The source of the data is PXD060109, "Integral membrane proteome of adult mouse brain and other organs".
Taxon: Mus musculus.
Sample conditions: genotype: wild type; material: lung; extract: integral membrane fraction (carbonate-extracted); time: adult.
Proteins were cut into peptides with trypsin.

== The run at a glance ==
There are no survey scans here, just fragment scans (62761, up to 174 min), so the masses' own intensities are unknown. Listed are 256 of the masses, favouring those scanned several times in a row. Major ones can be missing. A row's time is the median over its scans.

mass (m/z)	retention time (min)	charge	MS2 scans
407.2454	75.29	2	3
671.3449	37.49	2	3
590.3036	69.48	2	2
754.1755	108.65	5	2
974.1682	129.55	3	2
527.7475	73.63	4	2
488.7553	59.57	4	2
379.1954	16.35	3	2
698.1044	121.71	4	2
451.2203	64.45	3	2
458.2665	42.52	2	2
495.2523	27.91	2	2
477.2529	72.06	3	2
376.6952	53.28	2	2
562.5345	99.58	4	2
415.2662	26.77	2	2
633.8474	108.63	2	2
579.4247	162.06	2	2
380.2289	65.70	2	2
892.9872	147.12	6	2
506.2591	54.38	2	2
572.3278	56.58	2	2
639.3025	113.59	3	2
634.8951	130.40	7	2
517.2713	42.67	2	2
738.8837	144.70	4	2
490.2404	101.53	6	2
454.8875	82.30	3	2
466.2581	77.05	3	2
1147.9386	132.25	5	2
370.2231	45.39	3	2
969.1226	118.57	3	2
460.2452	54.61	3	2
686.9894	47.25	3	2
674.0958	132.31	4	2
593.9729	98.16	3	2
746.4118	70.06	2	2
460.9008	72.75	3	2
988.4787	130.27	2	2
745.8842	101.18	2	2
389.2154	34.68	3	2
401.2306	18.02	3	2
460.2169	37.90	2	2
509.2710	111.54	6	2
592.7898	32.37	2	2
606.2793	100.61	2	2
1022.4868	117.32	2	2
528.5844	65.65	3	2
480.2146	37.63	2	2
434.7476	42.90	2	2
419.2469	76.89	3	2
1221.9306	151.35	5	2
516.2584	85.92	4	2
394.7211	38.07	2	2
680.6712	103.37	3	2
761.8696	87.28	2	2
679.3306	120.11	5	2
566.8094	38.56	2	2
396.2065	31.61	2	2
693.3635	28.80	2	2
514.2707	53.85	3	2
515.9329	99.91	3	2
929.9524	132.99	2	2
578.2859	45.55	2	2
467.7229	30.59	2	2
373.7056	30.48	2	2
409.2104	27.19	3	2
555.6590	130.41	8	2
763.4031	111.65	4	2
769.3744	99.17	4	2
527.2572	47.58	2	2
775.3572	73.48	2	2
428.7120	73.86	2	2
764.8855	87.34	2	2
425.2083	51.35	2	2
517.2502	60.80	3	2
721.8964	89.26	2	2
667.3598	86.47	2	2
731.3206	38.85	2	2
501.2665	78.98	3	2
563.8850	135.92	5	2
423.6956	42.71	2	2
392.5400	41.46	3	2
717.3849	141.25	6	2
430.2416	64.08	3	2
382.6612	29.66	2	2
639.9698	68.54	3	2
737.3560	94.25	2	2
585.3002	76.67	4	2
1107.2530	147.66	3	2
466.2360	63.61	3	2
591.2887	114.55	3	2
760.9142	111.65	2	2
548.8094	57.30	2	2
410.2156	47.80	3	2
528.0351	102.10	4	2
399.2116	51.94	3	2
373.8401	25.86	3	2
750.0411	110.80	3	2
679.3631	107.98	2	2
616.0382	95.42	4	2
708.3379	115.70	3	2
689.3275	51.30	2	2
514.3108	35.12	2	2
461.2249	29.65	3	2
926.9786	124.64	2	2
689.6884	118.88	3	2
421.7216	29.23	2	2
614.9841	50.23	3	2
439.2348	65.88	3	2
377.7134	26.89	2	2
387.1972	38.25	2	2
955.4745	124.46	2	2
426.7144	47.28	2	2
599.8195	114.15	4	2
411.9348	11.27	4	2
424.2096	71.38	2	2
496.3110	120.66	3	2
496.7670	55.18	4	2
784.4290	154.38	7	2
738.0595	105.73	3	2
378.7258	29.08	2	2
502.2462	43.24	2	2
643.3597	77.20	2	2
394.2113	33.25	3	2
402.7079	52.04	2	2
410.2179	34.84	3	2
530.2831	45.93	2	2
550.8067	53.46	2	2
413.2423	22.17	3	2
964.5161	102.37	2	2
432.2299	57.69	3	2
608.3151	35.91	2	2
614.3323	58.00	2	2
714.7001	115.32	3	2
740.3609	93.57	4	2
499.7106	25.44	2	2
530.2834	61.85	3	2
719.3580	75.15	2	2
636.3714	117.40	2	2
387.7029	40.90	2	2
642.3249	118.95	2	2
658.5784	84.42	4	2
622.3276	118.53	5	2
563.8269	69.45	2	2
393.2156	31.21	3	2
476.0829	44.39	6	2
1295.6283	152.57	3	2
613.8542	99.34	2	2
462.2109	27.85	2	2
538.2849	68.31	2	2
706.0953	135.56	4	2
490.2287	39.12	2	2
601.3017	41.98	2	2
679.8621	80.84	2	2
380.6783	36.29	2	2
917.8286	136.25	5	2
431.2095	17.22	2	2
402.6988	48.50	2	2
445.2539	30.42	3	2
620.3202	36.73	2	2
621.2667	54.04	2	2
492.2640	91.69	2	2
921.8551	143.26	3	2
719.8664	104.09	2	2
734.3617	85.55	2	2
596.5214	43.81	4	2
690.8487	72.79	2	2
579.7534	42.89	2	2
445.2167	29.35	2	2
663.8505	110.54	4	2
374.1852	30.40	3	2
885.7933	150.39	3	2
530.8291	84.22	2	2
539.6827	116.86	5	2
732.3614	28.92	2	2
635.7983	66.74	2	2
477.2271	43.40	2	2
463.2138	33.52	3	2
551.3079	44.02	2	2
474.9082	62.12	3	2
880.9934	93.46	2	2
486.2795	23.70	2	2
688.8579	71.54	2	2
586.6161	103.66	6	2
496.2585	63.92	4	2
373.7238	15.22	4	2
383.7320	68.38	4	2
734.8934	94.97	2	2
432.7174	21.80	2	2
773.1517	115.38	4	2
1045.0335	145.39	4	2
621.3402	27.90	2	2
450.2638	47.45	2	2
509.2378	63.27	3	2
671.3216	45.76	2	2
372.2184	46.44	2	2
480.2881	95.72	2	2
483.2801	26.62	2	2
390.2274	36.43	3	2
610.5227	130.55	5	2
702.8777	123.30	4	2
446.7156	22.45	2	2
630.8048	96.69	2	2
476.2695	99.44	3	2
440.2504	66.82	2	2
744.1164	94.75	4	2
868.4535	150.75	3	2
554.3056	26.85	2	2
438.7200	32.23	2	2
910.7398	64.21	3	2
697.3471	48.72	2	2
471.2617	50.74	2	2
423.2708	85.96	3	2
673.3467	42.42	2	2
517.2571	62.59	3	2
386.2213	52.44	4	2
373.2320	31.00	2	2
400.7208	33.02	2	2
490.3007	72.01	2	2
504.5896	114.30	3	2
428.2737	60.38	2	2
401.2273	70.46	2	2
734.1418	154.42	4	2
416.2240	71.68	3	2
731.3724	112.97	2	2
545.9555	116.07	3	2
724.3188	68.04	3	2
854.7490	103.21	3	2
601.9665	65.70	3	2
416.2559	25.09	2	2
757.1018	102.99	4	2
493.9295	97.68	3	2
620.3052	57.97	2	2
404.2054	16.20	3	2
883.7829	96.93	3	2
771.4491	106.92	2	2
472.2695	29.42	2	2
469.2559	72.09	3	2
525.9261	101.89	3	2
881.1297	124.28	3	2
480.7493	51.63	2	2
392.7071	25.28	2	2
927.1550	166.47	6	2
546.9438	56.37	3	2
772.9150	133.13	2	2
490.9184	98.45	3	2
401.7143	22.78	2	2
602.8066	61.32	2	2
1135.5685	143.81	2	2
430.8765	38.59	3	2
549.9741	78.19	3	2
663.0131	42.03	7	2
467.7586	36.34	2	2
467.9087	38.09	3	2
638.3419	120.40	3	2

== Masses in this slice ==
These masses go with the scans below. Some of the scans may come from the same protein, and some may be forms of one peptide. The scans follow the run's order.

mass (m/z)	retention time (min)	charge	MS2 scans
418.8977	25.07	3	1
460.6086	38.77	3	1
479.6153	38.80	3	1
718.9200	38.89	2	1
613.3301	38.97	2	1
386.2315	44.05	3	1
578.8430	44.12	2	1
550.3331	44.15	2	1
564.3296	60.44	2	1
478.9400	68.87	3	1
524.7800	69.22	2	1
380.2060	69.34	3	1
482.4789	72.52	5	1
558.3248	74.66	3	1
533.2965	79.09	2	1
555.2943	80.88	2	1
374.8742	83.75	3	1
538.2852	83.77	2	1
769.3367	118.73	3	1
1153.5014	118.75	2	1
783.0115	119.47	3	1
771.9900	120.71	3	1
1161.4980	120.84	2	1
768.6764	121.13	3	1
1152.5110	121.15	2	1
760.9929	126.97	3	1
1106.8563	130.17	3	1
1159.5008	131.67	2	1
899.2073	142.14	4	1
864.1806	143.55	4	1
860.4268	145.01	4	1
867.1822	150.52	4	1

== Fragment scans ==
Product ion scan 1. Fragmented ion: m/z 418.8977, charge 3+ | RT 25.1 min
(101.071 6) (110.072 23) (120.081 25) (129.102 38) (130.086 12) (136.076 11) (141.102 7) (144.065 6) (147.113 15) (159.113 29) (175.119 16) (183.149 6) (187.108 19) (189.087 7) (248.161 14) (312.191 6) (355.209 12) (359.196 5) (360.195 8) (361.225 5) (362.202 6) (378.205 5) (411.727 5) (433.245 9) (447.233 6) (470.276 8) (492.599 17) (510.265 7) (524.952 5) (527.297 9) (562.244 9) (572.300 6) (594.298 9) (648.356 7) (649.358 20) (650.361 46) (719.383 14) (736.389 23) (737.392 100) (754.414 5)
Peptide: DTVK(+57.02)ALHASGAK (outside chance)
From: Carbonyl reductase [NADPH] 2 (Cbr2, P08074), if the peptide is right
Identified fragments:
110.07,imm(H)
129.10,y1-18
130.09,y1-17
147.11,y1
189.09,a2
362.20,y4
411.73,b7(2+)
433.25,y5
470.28,y9(2+)
510.27,b10-18(2+)
572.30,b5
737.39,y8-17
754.41,y8

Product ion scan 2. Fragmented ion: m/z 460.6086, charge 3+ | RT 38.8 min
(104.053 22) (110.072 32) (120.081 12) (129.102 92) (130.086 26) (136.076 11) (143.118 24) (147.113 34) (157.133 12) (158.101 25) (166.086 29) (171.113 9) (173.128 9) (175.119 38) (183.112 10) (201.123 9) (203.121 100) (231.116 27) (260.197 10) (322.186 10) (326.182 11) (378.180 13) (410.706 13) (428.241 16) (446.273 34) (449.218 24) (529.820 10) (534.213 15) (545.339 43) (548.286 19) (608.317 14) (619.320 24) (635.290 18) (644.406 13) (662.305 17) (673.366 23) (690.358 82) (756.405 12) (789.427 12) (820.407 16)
Peptide: ALHASGAKVVAVTR (probable)
From: Carbonyl reductase [NADPH] 2 (Cbr2, P08074)
Identified fragments:
110.07,imm(H)
157.13,a2
175.12,y1
322.19,b3
446.27,y4
529.82,y11(2+)
545.34,y5
608.32,b7
644.41,y6

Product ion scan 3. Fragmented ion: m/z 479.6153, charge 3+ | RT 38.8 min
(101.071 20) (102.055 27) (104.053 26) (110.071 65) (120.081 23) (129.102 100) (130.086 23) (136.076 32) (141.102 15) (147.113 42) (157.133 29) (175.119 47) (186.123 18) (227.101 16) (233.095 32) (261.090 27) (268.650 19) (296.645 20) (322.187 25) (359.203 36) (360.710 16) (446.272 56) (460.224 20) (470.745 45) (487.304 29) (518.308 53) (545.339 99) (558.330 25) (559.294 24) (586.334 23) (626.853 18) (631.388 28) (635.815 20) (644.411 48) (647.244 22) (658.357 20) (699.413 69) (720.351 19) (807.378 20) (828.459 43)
Peptide: ALHASGAK(+57.02)VVAVTR (outside chance)
From: Carbonyl reductase [NADPH] 2 (Cbr2, P08074), if the peptide is right
Identified fragments:
110.07,imm(H)
157.13,a2
175.12,y1
322.19,b3
446.27,y4
545.34,y5
558.33,y11(2+)
626.85,y12(2+)
644.41,y6

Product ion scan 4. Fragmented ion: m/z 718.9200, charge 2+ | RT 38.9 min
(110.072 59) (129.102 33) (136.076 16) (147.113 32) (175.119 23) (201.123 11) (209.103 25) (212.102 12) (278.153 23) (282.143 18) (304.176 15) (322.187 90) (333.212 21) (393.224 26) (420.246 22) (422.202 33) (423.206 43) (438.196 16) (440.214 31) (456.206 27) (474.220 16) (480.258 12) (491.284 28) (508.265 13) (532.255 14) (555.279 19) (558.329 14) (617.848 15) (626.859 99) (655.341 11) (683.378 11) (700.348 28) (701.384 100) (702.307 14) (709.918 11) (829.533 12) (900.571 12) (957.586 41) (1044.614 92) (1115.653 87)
Compared with scan 2, the neutral mass is about 57.02 Da heavier. The peaks in common include scan 2's b3 and y1. Shifted by that mass, divided by the ion's charge: that scan's y11(2+) to 558.33.
Peptide: ALHASGAK(+57.02)VVAVTR (favoured)
From: Carbonyl reductase [NADPH] 2 (Cbr2, P08074), if the peptide is right
Identified fragments:
110.07,imm(H)
175.12,y1
201.12,internal VT
209.10,internal HA
304.18,b3-18
322.19,b3
393.22,b4
480.26,b5
558.33,y11(2+)
617.85,y12-18(2+)
626.86,y12(2+)
709.92,precursor-18(2+)
829.53,y7
900.57,y8
957.59,y9
1044.61,y10
1115.65,y11

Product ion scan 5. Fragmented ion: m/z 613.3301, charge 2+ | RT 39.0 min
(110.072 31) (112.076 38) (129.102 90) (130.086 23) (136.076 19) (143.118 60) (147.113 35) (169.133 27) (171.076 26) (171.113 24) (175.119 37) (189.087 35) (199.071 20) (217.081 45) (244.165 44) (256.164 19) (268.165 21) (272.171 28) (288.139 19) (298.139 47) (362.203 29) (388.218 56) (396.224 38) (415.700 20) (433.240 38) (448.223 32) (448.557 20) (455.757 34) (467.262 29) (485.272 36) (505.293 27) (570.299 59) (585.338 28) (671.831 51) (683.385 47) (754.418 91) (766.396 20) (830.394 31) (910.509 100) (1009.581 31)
Peptide: DTVK(+27.99)ALHASGAK (probable)
From: Carbonyl reductase [NADPH] 2 (Cbr2, P08074)
Identified fragments:
110.07,imm(H)
129.10,y1-18
130.09,y1-17
147.11,y1
189.09,a2
199.07,b2-18
217.08,b2
256.16,internal VK(+27.99)
298.14,b3-18
362.20,y4
433.24,y5
455.76,y9(2+)
505.29,y10(2+)
570.30,y6
683.39,y7
754.42,y8
910.51,y9
1009.58,y10

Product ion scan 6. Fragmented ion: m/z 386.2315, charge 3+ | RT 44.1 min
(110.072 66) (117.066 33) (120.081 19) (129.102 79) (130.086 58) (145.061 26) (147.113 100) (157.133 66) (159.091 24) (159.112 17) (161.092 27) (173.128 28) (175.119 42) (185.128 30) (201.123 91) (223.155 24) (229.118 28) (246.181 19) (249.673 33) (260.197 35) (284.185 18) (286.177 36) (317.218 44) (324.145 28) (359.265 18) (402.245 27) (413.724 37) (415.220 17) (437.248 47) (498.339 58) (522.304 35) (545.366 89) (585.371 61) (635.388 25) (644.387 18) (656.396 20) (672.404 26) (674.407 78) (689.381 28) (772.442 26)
Peptide: ALVTGAGK(+57.02)GIGR (favoured)
From: Carbonyl reductase [NADPH] 2 (Cbr2, P08074) (or a close relative), if the peptide is right
Identified fragments:
157.13,a2
175.12,y1
185.13,b2
402.25,y4
437.25,y9(2+)
644.39,y6
772.44,y8

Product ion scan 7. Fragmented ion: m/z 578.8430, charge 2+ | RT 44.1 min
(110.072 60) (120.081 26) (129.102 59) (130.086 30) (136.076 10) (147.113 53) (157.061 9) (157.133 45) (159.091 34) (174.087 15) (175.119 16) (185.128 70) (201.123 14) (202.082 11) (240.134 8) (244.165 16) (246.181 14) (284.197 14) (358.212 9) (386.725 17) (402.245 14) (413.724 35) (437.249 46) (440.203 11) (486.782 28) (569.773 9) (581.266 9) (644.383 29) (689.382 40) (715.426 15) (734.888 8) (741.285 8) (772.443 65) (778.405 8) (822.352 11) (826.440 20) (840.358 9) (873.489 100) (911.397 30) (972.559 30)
Peptide: ALVTGAGK(+57.02)GIGR (favoured)
From: Carbonyl reductase [NADPH] 2 (Cbr2, P08074) (or a close relative), if the peptide is right
Identified fragments:
157.13,a2
175.12,y1
185.13,b2
201.12,internal VT
284.20,b3
358.21,y7(2+)
386.73,y8(2+)
402.25,y4
437.25,y9(2+)
486.78,y10(2+)
644.38,y6
715.43,y7
772.44,y8
873.49,y9
972.56,y10

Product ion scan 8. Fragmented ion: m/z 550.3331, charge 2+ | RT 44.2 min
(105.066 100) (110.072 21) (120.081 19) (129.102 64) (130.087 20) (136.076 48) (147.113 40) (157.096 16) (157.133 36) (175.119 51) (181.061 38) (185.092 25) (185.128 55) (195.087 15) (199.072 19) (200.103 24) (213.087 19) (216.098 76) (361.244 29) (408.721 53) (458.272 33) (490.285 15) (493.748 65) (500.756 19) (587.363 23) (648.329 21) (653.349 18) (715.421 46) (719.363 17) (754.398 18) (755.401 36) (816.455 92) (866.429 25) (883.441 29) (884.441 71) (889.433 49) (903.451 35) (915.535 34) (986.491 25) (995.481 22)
Peptide: ALVTGAGKGIGR (probable)
From: Carbonyl reductase [NADPH] 2 (Cbr2, P08074) (or a close relative)
Identified fragments:
157.13,a2
175.12,y1
185.13,b2
458.27,y10(2+)
587.36,y6
715.42,y8
915.54,y10

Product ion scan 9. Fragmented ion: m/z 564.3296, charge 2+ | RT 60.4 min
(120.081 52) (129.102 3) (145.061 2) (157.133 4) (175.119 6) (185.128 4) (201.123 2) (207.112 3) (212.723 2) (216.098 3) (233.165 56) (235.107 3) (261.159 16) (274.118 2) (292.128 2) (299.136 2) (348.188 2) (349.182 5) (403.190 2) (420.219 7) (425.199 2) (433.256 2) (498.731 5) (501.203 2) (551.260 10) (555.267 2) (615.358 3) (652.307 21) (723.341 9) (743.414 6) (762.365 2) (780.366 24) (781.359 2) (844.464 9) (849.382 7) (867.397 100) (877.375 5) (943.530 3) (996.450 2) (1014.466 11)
Peptide: ALVTGAGK(+27.99)GIGR (outside chance)
From: Carbonyl reductase [NADPH] 2 (Cbr2, P08074) (or a close relative), if the peptide is right
Identified fragments:
157.13,a2
175.12,y1
185.13,b2
615.36,y6
743.41,y8
844.46,y9
943.53,y10

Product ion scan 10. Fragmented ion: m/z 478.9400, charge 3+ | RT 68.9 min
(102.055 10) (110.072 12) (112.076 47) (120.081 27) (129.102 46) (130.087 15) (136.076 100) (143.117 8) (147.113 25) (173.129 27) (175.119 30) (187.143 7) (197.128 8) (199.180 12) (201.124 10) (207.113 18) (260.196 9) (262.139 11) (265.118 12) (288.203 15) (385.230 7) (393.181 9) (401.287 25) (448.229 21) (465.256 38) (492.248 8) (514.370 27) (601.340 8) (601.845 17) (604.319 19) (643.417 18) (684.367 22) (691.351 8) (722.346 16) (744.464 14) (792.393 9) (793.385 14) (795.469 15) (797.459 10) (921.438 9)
Peptide: RYQK(+27.99)STELLIR (probable)
From: Histone H3.3 (H3-3a, P84244) (or a close relative)
Identified fragments:
102.06,imm(E)
136.08,imm(Y)
175.12,y1
288.20,y2
401.29,y3
448.23,b3
514.37,y4
604.32,b4
643.42,y5
691.35,b5
744.46,y6
792.39,b6
921.44,b7

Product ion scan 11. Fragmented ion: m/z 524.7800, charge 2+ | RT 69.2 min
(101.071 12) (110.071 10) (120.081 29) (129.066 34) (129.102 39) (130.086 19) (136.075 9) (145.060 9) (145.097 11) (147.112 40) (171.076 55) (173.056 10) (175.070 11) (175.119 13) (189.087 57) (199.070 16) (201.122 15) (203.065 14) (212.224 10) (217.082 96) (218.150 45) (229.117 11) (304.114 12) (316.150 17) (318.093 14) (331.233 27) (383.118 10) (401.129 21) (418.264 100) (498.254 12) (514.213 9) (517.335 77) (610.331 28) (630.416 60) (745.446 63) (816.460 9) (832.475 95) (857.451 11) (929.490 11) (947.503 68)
Peptide: TN(+0.98)SDLVSLAK (secure)
From: Carbonyl reductase [NADPH] 2 (Cbr2, P08074)
Identified fragments:
129.10,y1-18
130.09,y1-17
147.11,y1
175.07,internal N(+0.98)S-28
189.09,a2
199.07,b2-18
201.12,y2-17
203.07,internal N(+0.98)S
217.08,b2
218.15,y2
229.12,internal DL
304.11,b3
316.15,internal SDL
318.09,internal N(+0.98)SD
331.23,y3
401.13,b4-18
418.26,y4
514.21,b5-18
517.34,y5
630.42,y6
745.45,y7
832.48,y8
929.49,y9-18
947.50,y9

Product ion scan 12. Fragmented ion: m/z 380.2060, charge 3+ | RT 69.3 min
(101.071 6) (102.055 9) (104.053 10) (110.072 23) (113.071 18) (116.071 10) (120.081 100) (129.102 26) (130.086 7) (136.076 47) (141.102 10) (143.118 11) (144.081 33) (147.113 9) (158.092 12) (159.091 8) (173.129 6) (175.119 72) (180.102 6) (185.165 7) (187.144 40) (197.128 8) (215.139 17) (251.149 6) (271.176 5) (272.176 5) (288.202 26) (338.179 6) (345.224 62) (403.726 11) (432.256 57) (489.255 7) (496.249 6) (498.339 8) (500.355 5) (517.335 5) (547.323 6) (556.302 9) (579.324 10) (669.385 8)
Peptide: (+57.02)-M(+15.99)KLNFSGLR (uncertain); or M(+15.99)K(+57.02)LNFSGLR (outside chance)
From: Carbonyl reductase [NADPH] 2 (Cbr2, P08074), if the peptide is right
Identified fragments for the leading candidate:
104.05,imm(M)
120.08,imm(F)
158.09,y1-17
175.12,y1
271.18,y2-17
288.20,y2
338.18,y6-18(2+)
345.22,y3
403.73,y7(2+)
432.26,y4
579.32,y5

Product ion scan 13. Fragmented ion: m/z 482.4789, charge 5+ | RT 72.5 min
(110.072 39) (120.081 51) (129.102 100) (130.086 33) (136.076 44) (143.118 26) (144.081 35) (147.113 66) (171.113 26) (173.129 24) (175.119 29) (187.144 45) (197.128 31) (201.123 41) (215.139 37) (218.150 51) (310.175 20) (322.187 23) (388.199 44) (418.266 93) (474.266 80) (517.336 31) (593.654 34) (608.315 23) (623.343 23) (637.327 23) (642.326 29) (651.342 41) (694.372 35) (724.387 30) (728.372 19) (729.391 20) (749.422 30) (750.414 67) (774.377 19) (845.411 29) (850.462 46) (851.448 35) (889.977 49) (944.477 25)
Relative to scan 11, this peptide measures about 1359.81 Da heavier. Recurring here: that scan's y1, y2, y4 and y5.
Peptide: ALHASGAKVVAVTRTNSDLVSLAK (probable)
From: Carbonyl reductase [NADPH] 2 (Cbr2, P08074)
Identified fragments:
110.07,imm(H)
129.10,y1-18
130.09,y1-17
147.11,y1
201.12,y2-17
218.15,y2
322.19,b3
418.27,y4
517.34,y5
593.65,b18(3+)
608.32,b7
889.98,b18(2+)

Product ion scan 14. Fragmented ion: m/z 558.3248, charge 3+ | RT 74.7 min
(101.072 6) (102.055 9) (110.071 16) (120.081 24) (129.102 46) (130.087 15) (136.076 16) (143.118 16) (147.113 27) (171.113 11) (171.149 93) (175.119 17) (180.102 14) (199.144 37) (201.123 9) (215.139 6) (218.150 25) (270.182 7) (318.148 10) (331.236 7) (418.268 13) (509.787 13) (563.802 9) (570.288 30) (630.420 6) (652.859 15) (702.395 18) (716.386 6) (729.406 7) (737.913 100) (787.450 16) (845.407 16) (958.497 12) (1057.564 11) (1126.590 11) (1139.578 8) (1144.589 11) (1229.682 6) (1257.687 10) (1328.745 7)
Compared with scan 13, the neutral mass is about 735.41 Da lighter. The peaks in common include scan 13's y1, y2 and y4.
Peptide: VVAVTRTNSDLVSLAK (secure)
From: Carbonyl reductase [NADPH] 2 (Cbr2, P08074)
Identified fragments:
129.10,y1-18
130.09,y1-17
143.12,internal VA-28
147.11,y1
171.11,internal VA
171.15,a2
199.14,b2
201.12,y2-17
218.15,y2
270.18,b3
331.24,y3
418.27,y4
630.42,y6
652.86,y12(2+)
702.40,y13(2+)
729.41,y14-17(2+)
737.91,y14(2+)
787.45,y15(2+)

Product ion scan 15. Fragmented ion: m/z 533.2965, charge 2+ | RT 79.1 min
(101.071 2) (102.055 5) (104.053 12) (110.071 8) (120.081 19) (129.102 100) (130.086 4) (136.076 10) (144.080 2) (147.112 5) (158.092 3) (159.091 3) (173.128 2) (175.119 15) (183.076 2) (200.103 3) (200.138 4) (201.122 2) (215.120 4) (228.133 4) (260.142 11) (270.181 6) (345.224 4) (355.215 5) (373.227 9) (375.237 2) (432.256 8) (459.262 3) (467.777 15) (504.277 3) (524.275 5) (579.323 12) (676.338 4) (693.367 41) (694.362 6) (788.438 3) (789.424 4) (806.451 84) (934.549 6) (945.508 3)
Peptide: MKLNFSGLR (secure)
From: Carbonyl reductase [NADPH] 2 (Cbr2, P08074)
Identified fragments:
104.05,imm(M)
120.08,imm(F)
158.09,y1-17
175.12,y1
200.14,internal LN-28
228.13,internal LN
260.14,b2
345.22,y3
355.22,b3-18
373.23,b3
432.26,y4
459.26,y8-17(2+)
467.78,y8(2+)
579.32,y5
676.34,y6-17
693.37,y6
788.44,y7-18
789.42,y7-17
806.45,y7
934.55,y8

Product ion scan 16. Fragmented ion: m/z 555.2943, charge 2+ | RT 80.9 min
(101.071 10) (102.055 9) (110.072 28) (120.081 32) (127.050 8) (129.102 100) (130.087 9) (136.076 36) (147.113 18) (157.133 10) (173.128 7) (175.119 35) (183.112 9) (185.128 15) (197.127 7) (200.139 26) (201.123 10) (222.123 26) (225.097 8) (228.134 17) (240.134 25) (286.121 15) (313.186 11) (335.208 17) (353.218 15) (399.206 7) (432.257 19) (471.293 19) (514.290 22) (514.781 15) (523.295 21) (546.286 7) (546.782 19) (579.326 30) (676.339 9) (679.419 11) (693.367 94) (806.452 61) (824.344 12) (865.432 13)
Compared with scan 15, this peptide measures about 44.00 Da heavier. The peaks in common include that scan's y1, y4, y5, y6 and y7.
Peptide: (+27.99)-M(+15.99)KLNFSGLR (favoured); or M(+15.99)K(+27.99)LNFSGLR (outside chance)
From: Carbonyl reductase [NADPH] 2 (Cbr2, P08074)
Identified fragments for the leading candidate:
120.08,imm(F)
175.12,y1
240.13,b2-64
286.12,b2-18
353.22,b3-64
399.21,b3-18
432.26,y4
523.30,precursor-64(2+)
546.29,precursor-18(2+)
546.78,precursor-17(2+)
579.33,y5
676.34,y6-17
693.37,y6
806.45,y7

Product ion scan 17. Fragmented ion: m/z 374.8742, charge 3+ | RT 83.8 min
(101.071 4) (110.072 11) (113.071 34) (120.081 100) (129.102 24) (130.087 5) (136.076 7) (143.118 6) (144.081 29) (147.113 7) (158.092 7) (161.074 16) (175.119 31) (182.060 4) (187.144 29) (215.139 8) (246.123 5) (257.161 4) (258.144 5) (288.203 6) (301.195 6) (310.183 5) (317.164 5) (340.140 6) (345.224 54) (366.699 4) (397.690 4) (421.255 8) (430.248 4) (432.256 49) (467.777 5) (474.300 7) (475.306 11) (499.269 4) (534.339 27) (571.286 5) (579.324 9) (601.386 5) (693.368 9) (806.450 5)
Against scan 15, this peptide measures about 57.02 Da heavier. Shared peaks include scan 15's y1, y3, y4, y5, y6, y7 and y8(2+). Shifted by that mass: that scan's b2 to 317.16, b3 to 430.25.
Peptide: (+57.02)-MKLNFSGLR (favoured); or MK(+57.02)LNFSGLR (outside chance)
From: Carbonyl reductase [NADPH] 2 (Cbr2, P08074)
Identified fragments for the leading candidate:
120.08,imm(F)
158.09,y1-17
161.07,a1
175.12,y1
258.14,internal SGL
288.20,y2
317.16,b2
345.22,y3
430.25,b3
432.26,y4
467.78,y8(2+)
579.32,y5
693.37,y6
806.45,y7

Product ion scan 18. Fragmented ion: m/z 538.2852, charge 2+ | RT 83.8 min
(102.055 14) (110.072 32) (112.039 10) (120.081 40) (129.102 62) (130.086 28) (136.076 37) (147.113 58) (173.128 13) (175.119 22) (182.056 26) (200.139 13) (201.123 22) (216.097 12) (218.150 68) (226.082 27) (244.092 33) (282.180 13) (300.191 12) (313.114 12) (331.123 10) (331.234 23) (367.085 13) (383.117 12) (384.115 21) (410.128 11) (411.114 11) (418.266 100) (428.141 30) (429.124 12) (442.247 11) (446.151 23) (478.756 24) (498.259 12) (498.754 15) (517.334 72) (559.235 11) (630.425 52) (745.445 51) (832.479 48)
Against scan 11, this peptide measures about 27.01 Da heavier. Shared peaks include that scan's y1, y2, y3, y4, y5, y7 and y8. Shifted by that mass: scan 11's b2 to 244.09, b3 to 331.12.
Peptide: (+27.99)-TNSDLVSLAK (probable)
From: Carbonyl reductase [NADPH] 2 (Cbr2, P08074)
Identified fragments:
102.06,a1
129.10,y1-18
130.09,y1-17
147.11,y1
200.14,y2-18
201.12,y2-17
216.10,a2
218.15,y2
226.08,b2-18
244.09,b2
282.18,internal LVS-18
300.19,internal LVS
313.11,b3-18
331.12,b3
331.23,y3
418.27,y4
428.14,b4-18
429.12,b4-17
446.15,b4
517.33,y5
559.24,b5
745.45,y7
832.48,y8

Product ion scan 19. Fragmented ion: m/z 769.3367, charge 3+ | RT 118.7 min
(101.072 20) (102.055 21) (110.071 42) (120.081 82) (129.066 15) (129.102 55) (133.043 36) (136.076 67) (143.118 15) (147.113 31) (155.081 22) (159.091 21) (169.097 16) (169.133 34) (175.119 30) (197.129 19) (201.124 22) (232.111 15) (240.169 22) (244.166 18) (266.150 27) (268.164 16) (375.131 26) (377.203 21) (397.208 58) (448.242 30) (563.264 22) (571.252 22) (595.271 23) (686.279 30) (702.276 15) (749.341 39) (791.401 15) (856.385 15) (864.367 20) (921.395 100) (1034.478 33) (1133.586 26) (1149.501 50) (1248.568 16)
Peptide: EC(+57.02)P(+15.99)GIEPVC(+57.02)VDLGDWDATEK (favoured)
From: Carbonyl reductase [NADPH] 2 (Cbr2, P08074), if the peptide is right
Identified fragments:
102.06,a1
129.10,y1-18
133.04,imm(C(cam))
147.11,y1
159.09,imm(W)
375.13,a3
377.20,y3
397.21,internal GIEP
448.24,y4
563.26,y5
571.25,internal PVC(+57.02)VD
702.28,b6
749.34,y6
864.37,y7
921.40,y8
1034.48,y9
1149.50,y10
1248.57,y11

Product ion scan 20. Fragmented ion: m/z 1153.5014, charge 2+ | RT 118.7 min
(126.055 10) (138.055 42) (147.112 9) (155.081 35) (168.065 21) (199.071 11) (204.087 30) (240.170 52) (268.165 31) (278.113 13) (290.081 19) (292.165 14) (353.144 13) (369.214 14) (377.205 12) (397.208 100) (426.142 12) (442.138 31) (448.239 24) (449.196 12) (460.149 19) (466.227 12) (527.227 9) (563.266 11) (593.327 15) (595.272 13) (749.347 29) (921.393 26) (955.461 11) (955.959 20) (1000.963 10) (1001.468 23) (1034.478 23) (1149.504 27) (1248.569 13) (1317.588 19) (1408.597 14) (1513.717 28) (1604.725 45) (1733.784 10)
Peptide: EC(+57.02)P(+15.99)GIEPVC(+57.02)VDLGDWDATEK (favoured)
From: Carbonyl reductase [NADPH] 2 (Cbr2, P08074), if the peptide is right
Identified fragments:
147.11,y1
290.08,b2
377.21,y3
397.21,internal GIEP
442.14,b4-18
448.24,y4
460.15,b4
563.27,y5
749.35,y6
921.39,y8
1034.48,y9
1149.50,y10
1248.57,y11
1408.60,y12
1604.73,y14

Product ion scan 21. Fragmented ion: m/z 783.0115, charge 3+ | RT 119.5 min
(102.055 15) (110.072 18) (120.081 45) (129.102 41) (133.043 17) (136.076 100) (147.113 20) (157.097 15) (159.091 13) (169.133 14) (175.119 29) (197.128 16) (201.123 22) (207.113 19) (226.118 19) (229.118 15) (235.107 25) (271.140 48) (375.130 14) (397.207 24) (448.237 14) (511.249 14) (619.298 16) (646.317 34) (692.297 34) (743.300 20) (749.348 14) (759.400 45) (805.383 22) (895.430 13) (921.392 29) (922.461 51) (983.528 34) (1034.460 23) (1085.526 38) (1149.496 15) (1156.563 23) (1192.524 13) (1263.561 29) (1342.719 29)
Peptide: (+57.02)-EC(+57.02)PGIEPVC(+57.02)VDLGDWDATEK (outside chance); or EC(+57.02)PGIE(+57.02)PVC(+57.02)VDLGDWDATEK (outside chance); or E(+57.02)C(+57.02)PGIEPVC(+57.02)VDLGDWDATEK (outside chance)
From: Carbonyl reductase [NADPH] 2 (Cbr2, P08074), if the peptide is right
Identified fragments for the leading candidate:
102.06,imm(E)
129.10,y1-18
133.04,imm(C(cam))
147.11,y1
159.09,imm(W)
448.24,y4
743.30,b6
749.35,y6
921.39,y8
1034.46,y9
1149.50,y10

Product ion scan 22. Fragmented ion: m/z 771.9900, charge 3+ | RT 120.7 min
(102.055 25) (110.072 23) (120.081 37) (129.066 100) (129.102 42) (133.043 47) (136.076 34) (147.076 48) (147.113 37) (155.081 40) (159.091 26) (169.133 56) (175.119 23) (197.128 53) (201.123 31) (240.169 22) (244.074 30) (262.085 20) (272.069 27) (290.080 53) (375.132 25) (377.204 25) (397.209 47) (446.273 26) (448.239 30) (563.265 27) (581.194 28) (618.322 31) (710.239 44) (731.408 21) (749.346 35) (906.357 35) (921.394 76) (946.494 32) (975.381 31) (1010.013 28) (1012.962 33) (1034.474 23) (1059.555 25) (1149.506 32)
Peptide: EC(+57.02)PGIEPVC(+57.02)VDLGDWDATEK + an aluminium ion in place of three protons (+23.958 Da) (site open) (probable)
From: Carbonyl reductase [NADPH] 2 (Cbr2, P08074)
Identified fragments:
102.06,a1
129.10,y1-18
133.04,imm(C(cam))
147.11,y1
159.09,imm(W)
262.09,a2
272.07,b2-18
290.08,b2
375.13,internal C(+57.02)VD
377.20,y3
448.24,y4
563.27,y5
710.24,b6
749.35,y6
906.36,b8
921.39,y8
1034.47,y9
1149.51,y10

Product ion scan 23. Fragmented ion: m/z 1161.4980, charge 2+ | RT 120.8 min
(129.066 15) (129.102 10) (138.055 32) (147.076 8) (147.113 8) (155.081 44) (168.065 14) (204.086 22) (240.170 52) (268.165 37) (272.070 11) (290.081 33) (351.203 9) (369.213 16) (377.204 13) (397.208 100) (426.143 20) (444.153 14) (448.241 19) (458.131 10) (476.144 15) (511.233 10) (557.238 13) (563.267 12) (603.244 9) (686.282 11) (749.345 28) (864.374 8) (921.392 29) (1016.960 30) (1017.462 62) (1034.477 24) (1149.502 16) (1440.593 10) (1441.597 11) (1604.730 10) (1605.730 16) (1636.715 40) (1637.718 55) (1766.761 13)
Peptide: no peptide assigned

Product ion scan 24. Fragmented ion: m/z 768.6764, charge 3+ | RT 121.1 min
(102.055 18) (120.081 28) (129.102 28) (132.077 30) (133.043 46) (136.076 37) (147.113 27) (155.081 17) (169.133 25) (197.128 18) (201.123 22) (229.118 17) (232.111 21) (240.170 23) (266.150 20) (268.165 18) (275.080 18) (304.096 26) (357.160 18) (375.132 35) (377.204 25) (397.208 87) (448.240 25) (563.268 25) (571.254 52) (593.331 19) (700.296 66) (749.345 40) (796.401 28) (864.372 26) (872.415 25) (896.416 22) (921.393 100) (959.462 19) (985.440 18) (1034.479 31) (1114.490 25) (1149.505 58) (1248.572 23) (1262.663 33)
Peptide: no confident match

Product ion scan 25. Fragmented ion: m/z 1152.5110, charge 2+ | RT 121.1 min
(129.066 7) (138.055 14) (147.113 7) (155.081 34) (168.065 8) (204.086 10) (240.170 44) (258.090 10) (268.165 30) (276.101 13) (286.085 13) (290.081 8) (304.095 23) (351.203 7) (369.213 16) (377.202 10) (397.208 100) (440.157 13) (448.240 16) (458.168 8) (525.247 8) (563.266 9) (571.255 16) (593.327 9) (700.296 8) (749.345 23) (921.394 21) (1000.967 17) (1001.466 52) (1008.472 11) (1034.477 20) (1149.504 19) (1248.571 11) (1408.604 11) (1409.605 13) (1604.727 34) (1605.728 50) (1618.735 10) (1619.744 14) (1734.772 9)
Compared with scan 22, this peptide measures about 9.94 Da lighter. The peaks in common include scan 22's y1, y3, y4, y5, y6, y8, y9 and y10. Shifted by that mass: scan 22's b6 to 700.30.
Peptide: E(+14.02)C(+57.02)PGIEPVC(+57.02)VDLGDWDATEK (probable)
From: Carbonyl reductase [NADPH] 2 (Cbr2, P08074)
Identified fragments:
147.11,y1
268.17,internal PGI
276.10,a2
286.09,b2-18
304.10,b2
377.20,y3
397.21,internal PGIE
440.16,b4-18
448.24,y4
458.17,b4
563.27,y5
571.26,b5
593.33,internal PGIEPV
700.30,b6
749.35,y6
921.39,y8
1000.97,y18(2+)
1034.48,y9
1149.50,y10
1248.57,y11
1408.60,y12
1409.61,y12 iso1
1604.73,y14
1605.73,y14 iso1

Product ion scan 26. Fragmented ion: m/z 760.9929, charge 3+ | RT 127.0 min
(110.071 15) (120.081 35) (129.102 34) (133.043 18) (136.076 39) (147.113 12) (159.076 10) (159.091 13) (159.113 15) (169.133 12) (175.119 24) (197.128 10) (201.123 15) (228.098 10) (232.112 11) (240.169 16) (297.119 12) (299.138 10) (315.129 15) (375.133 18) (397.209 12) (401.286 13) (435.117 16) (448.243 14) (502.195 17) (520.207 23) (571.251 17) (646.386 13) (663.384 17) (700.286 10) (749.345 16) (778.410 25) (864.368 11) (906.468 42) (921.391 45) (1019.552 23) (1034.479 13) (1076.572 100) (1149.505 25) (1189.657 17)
Peptide: EC(+47.98)PGIEPVC(+57.02)VDLGDWDATEK (outside chance)
From: Carbonyl reductase [NADPH] 2 (Cbr2, P08074), if the peptide is right
Identified fragments:
129.10,y1-18
133.04,imm(C(cam))
147.11,y1
159.09,imm(W)
375.13,internal C(+57.02)VD
397.21,internal PGIE
435.12,b4
448.24,y4
571.25,internal PVC(+57.02)VD
749.35,y6
864.37,y7
921.39,y8
1034.48,y9
1149.51,y10

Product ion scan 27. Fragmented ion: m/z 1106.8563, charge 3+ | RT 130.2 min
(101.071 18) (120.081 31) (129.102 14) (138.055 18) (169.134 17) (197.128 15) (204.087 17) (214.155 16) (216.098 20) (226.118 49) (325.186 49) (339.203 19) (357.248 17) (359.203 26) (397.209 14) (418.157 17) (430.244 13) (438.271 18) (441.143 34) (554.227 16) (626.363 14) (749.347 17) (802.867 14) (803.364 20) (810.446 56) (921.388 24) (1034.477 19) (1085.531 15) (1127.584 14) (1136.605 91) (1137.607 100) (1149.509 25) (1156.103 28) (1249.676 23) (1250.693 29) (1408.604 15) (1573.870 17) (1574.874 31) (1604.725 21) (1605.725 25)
Against scan 22, the neutral mass is about 1004.60 Da heavier. Shared peaks include that scan's y6, y8, y9 and y10.
Peptide: TNSDLVSLAKEC(+57.02)PGIEPVC(+57.02)VDLGDWDATEK (probable)
From: Carbonyl reductase [NADPH] 2 (Cbr2, P08074)
Identified fragments:
129.10,y1-18
216.10,b2
418.16,b4
749.35,y6
802.87,y14(2+)
803.36,y14(2+) iso1
921.39,y8
1034.48,y9
1085.53,b20(2+)
1149.51,y10
1408.60,y12
1604.73,y14
1605.73,y14 iso1
Apparently also in the isolation window: QIPLQSPDLEFGSGFQPQVLPTQPSPVAPSR/3 at m/z 1106.58, with b3 339.20, y3 359.20, y4 430.24, y6 626.36, y8 810.45, y11 1136.61, y15 1573.87

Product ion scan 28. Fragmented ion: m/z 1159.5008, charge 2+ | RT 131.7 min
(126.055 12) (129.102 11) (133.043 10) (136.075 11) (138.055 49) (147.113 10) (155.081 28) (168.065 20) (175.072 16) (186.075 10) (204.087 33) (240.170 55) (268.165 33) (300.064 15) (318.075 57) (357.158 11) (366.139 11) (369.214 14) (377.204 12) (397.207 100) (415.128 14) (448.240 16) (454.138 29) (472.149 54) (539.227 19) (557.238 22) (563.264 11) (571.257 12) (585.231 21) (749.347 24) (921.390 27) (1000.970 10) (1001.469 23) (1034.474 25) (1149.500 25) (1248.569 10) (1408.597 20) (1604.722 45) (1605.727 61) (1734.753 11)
Relative to scan 22, this peptide measures about 4.04 Da heavier. Shared peaks include scan 22's y1, y3, y4, y5, y6, y8, y9 and y10.
Peptide: (+27.99)-EC(+57.02)PGIEPVC(+57.02)VDLGDWDATEK (probable)
From: Carbonyl reductase [NADPH] 2 (Cbr2, P08074)
Identified fragments:
129.10,y1-18
133.04,imm(C(cam))
147.11,y1
155.08,internal PG
268.17,internal PGI
300.06,b2-18
318.08,b2
357.16,internal PVC(+57.02)
377.20,y3
397.21,internal PGIE
415.13,b3
448.24,y4
454.14,b4-18
472.15,b4
557.24,a5
563.26,y5
571.26,internal PVC(+57.02)VD
585.23,b5
749.35,y6
921.39,y8
1000.97,y18(2+)
1001.47,y18(2+) iso1
1034.47,y9
1149.50,y10
1248.57,y11
1408.60,y12
1604.72,y14
1605.73,y14 iso1

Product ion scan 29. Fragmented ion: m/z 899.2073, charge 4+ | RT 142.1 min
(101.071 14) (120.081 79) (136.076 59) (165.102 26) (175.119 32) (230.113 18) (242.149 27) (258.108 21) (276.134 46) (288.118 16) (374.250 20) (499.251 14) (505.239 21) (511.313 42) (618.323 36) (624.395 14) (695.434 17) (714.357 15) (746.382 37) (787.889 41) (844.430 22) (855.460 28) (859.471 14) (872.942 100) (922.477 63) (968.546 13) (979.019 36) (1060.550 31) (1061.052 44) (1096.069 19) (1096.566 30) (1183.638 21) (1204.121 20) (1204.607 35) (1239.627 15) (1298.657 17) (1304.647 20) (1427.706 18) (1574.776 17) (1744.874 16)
Peptide: FQSAAIGALQEASEAYLVGLFEDTNLC(+57.02)AIHAKR (secure)
From: Histone H3.3 (H3-3a, P84244) (or a close relative)
Identified fragments:
101.07,imm(Q)
120.08,imm(F)
136.08,imm(Y)
175.12,y1
230.11,internal SAA
242.15,internal LQ
258.11,internal QE
276.13,b2
288.12,internal EAS
374.25,y3
505.24,b5
511.31,y4
618.32,b6
624.40,y5
695.43,y6
714.36,y12(2+)
746.38,b8
787.89,y13(2+)
844.43,y14(2+)
855.46,y7
859.47,b9
872.94,y15(2+)
922.48,y16(2+)
968.55,y8
979.02,y17(2+)
1060.55,y18(2+)
1061.05,y18(2+) iso1
1096.07,y19(2+)
1096.57,y19(2+) iso1
1183.64,y10
1239.63,y22(2+)
1298.66,y11
1427.71,y12
1574.78,y13
1744.87,y15

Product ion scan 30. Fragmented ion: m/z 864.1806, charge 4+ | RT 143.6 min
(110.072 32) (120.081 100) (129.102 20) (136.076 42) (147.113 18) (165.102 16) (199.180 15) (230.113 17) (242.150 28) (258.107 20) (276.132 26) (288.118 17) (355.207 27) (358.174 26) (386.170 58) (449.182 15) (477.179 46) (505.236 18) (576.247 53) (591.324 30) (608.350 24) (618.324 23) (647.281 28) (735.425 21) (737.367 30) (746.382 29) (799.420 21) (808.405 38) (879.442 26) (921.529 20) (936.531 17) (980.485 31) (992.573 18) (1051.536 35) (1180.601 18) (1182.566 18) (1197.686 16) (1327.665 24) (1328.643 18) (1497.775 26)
Peptide: not identified

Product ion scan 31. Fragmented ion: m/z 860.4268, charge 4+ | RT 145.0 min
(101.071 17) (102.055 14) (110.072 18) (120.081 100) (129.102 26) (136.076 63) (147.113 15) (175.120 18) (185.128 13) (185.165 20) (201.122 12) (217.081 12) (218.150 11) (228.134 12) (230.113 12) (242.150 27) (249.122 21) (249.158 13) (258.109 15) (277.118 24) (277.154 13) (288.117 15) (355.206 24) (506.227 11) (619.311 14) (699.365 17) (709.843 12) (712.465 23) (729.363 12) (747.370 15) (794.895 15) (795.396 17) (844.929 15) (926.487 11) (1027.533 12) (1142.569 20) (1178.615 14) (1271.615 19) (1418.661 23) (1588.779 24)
Peptide: FQ(+0.98)SAAIGALQEASEAYLVGLFEDTNLC(+57.02)AIHAK (probable)
From: Histone H3.3 (H3-3a, P84244) (or a close relative)
Identified fragments:
101.07,imm(Q)
102.06,imm(E)
110.07,imm(H)
120.08,imm(F)
129.10,y1-18
136.08,imm(Y)
147.11,y1
185.13,internal AI
201.12,y2-17
217.08,internal Q(+0.98)S
218.15,y2
228.13,internal NL
230.11,internal SAA
242.15,internal LQ
249.12,a2
249.16,internal YL-28
258.11,internal QE
277.12,b2
277.15,internal YL
288.12,internal Q(+0.98)SA
355.21,y3
506.23,b5
619.31,b6
699.37,y6
709.84,y12(2+)
729.36,b8-18
747.37,b8
794.90,y14(2+)
795.40,y14(2+) iso1
926.49,y8
1027.53,y9
1142.57,y10
1271.62,y11
1418.66,y12
1588.78,y14

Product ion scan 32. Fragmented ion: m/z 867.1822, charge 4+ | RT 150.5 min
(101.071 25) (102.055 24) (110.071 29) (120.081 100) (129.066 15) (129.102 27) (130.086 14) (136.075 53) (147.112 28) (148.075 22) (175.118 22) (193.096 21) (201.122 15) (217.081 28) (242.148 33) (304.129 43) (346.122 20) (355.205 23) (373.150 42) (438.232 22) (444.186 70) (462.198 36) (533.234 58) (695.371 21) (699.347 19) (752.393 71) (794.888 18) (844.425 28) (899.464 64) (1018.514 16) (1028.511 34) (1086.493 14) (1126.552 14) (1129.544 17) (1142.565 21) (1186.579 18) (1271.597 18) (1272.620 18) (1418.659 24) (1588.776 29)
Peptide: (+27.99)-FQSAAIGALQEASEAYLVGLFEDTNLC(+57.02)AIHAK (uncertain)
From: Histone H3.3 (H3-3a, P84244) (or a close relative), if the peptide is right
Identified fragments:
101.07,imm(Q)
102.06,imm(E)
110.07,imm(H)
120.08,imm(F)
129.07,internal GA
129.10,y1-18
130.09,y1-17
136.08,imm(Y)
147.11,y1
148.08,a1
201.12,y2-17
217.08,internal SE
242.15,internal LQ
304.13,b2
346.12,internal EDT
355.21,y3
373.15,b3-18
444.19,b4-18
462.20,b4
533.23,b5
699.35,y6
794.89,y14(2+)
844.43,y15(2+)
1126.55,b11-18
1142.57,y10
1271.60,y11
1418.66,y12
1588.78,y14

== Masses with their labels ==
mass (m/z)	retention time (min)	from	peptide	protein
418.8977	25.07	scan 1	DTVK(+57.02)ALHASGAK (only a guess)	Cbr2, if the peptide is right
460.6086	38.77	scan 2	ALHASGAKVVAVTR	Cbr2
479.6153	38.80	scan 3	ALHASGAK(+57.02)VVAVTR (only a guess)	Cbr2, if the peptide is right
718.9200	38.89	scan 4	ALHASGAK(+57.02)VVAVTR (uncertain)	Cbr2, if the peptide is right
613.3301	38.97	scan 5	DTVK(+27.99)ALHASGAK	Cbr2
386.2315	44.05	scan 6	ALVTGAGK(+57.02)GIGR (uncertain)	Cbr2 (or a close relative), if the peptide is right
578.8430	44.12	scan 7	ALVTGAGK(+57.02)GIGR (uncertain)	Cbr2 (or a close relative), if the peptide is right
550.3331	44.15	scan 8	ALVTGAGKGIGR	Cbr2 (or a close relative)
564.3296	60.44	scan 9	ALVTGAGK(+27.99)GIGR (only a guess)	Cbr2 (or a close relative), if the peptide is right
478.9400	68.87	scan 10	RYQK(+27.99)STELLIR	H3-3a (or a close relative)
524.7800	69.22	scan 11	TN(+0.98)SDLVSLAK	Cbr2
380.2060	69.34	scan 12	(+57.02)-M(+15.99)KLNFSGLR (only a guess)	Cbr2, if the peptide is right
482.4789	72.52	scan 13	ALHASGAKVVAVTRTNSDLVSLAK	Cbr2
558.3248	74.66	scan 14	VVAVTRTNSDLVSLAK	Cbr2
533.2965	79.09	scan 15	MKLNFSGLR	Cbr2
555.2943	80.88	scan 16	(+27.99)-M(+15.99)KLNFSGLR (site uncertain)	Cbr2
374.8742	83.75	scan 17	(+57.02)-MKLNFSGLR (site uncertain)	Cbr2
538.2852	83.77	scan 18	(+27.99)-TNSDLVSLAK	Cbr2
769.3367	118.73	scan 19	EC(+57.02)P(+15.99)GIEPVC(+57.02)VDLGDWDATEK (uncertain)	Cbr2, if the peptide is right
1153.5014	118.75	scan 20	EC(+57.02)P(+15.99)GIEPVC(+57.02)VDLGDWDATEK (uncertain)	Cbr2, if the peptide is right
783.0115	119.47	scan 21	(+57.02)-EC(+57.02)PGIEPVC(+57.02)VDLGDWDATEK (only a guess)	Cbr2, if the peptide is right
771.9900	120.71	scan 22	EC(+57.02)PGIEPVC(+57.02)VDLGDWDATEK and an aluminium ion in place of three protons (+23.958 Da), position not fixed by the fragments	Cbr2
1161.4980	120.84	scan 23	not assigned	-
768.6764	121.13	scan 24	not assigned	-
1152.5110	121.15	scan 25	E(+14.02)C(+57.02)PGIEPVC(+57.02)VDLGDWDATEK	Cbr2
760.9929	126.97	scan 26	EC(+47.98)PGIEPVC(+57.02)VDLGDWDATEK (only a guess)	Cbr2, if the peptide is right
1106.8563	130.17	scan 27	TNSDLVSLAKEC(+57.02)PGIEPVC(+57.02)VDLGDWDATEK	Cbr2
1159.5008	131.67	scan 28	(+27.99)-EC(+57.02)PGIEPVC(+57.02)VDLGDWDATEK	Cbr2
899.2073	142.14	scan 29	FQSAAIGALQEASEAYLVGLFEDTNLC(+57.02)AIHAKR	H3-3a (or a close relative)
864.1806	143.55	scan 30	not assigned	-
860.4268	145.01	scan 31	FQ(+0.98)SAAIGALQEASEAYLVGLFEDTNLC(+57.02)AIHAK	H3-3a (or a close relative)
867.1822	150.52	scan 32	(+27.99)-FQSAAIGALQEASEAYLVGLFEDTNLC(+57.02)AIHAK (only a guess)	H3-3a (or a close relative), if the peptide is right

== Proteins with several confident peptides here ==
- Scans 2, 5, 8, 11, 13, 14, 15, 16, 17, 18, 22, 25, 27 and 28: 9 peptides of Carbonyl reductase [NADPH] 2 (Cbr2, P08074). These scans cover residues 1-69 of its 244 residues. 1 of the peptides could also come from a close relative. Scans 1, 3, 4, 6, 7, 9, 12, 19, 20, 21 and 26 may belong here too.
- Scans 10, 29 and 31: 3 peptides of Histone H3.3 (H3-3a, P84244). These scans cover residues 54-64 and 85-117 of its 136 residues. Each could also come from a close relative. Scan 32 may belong here too.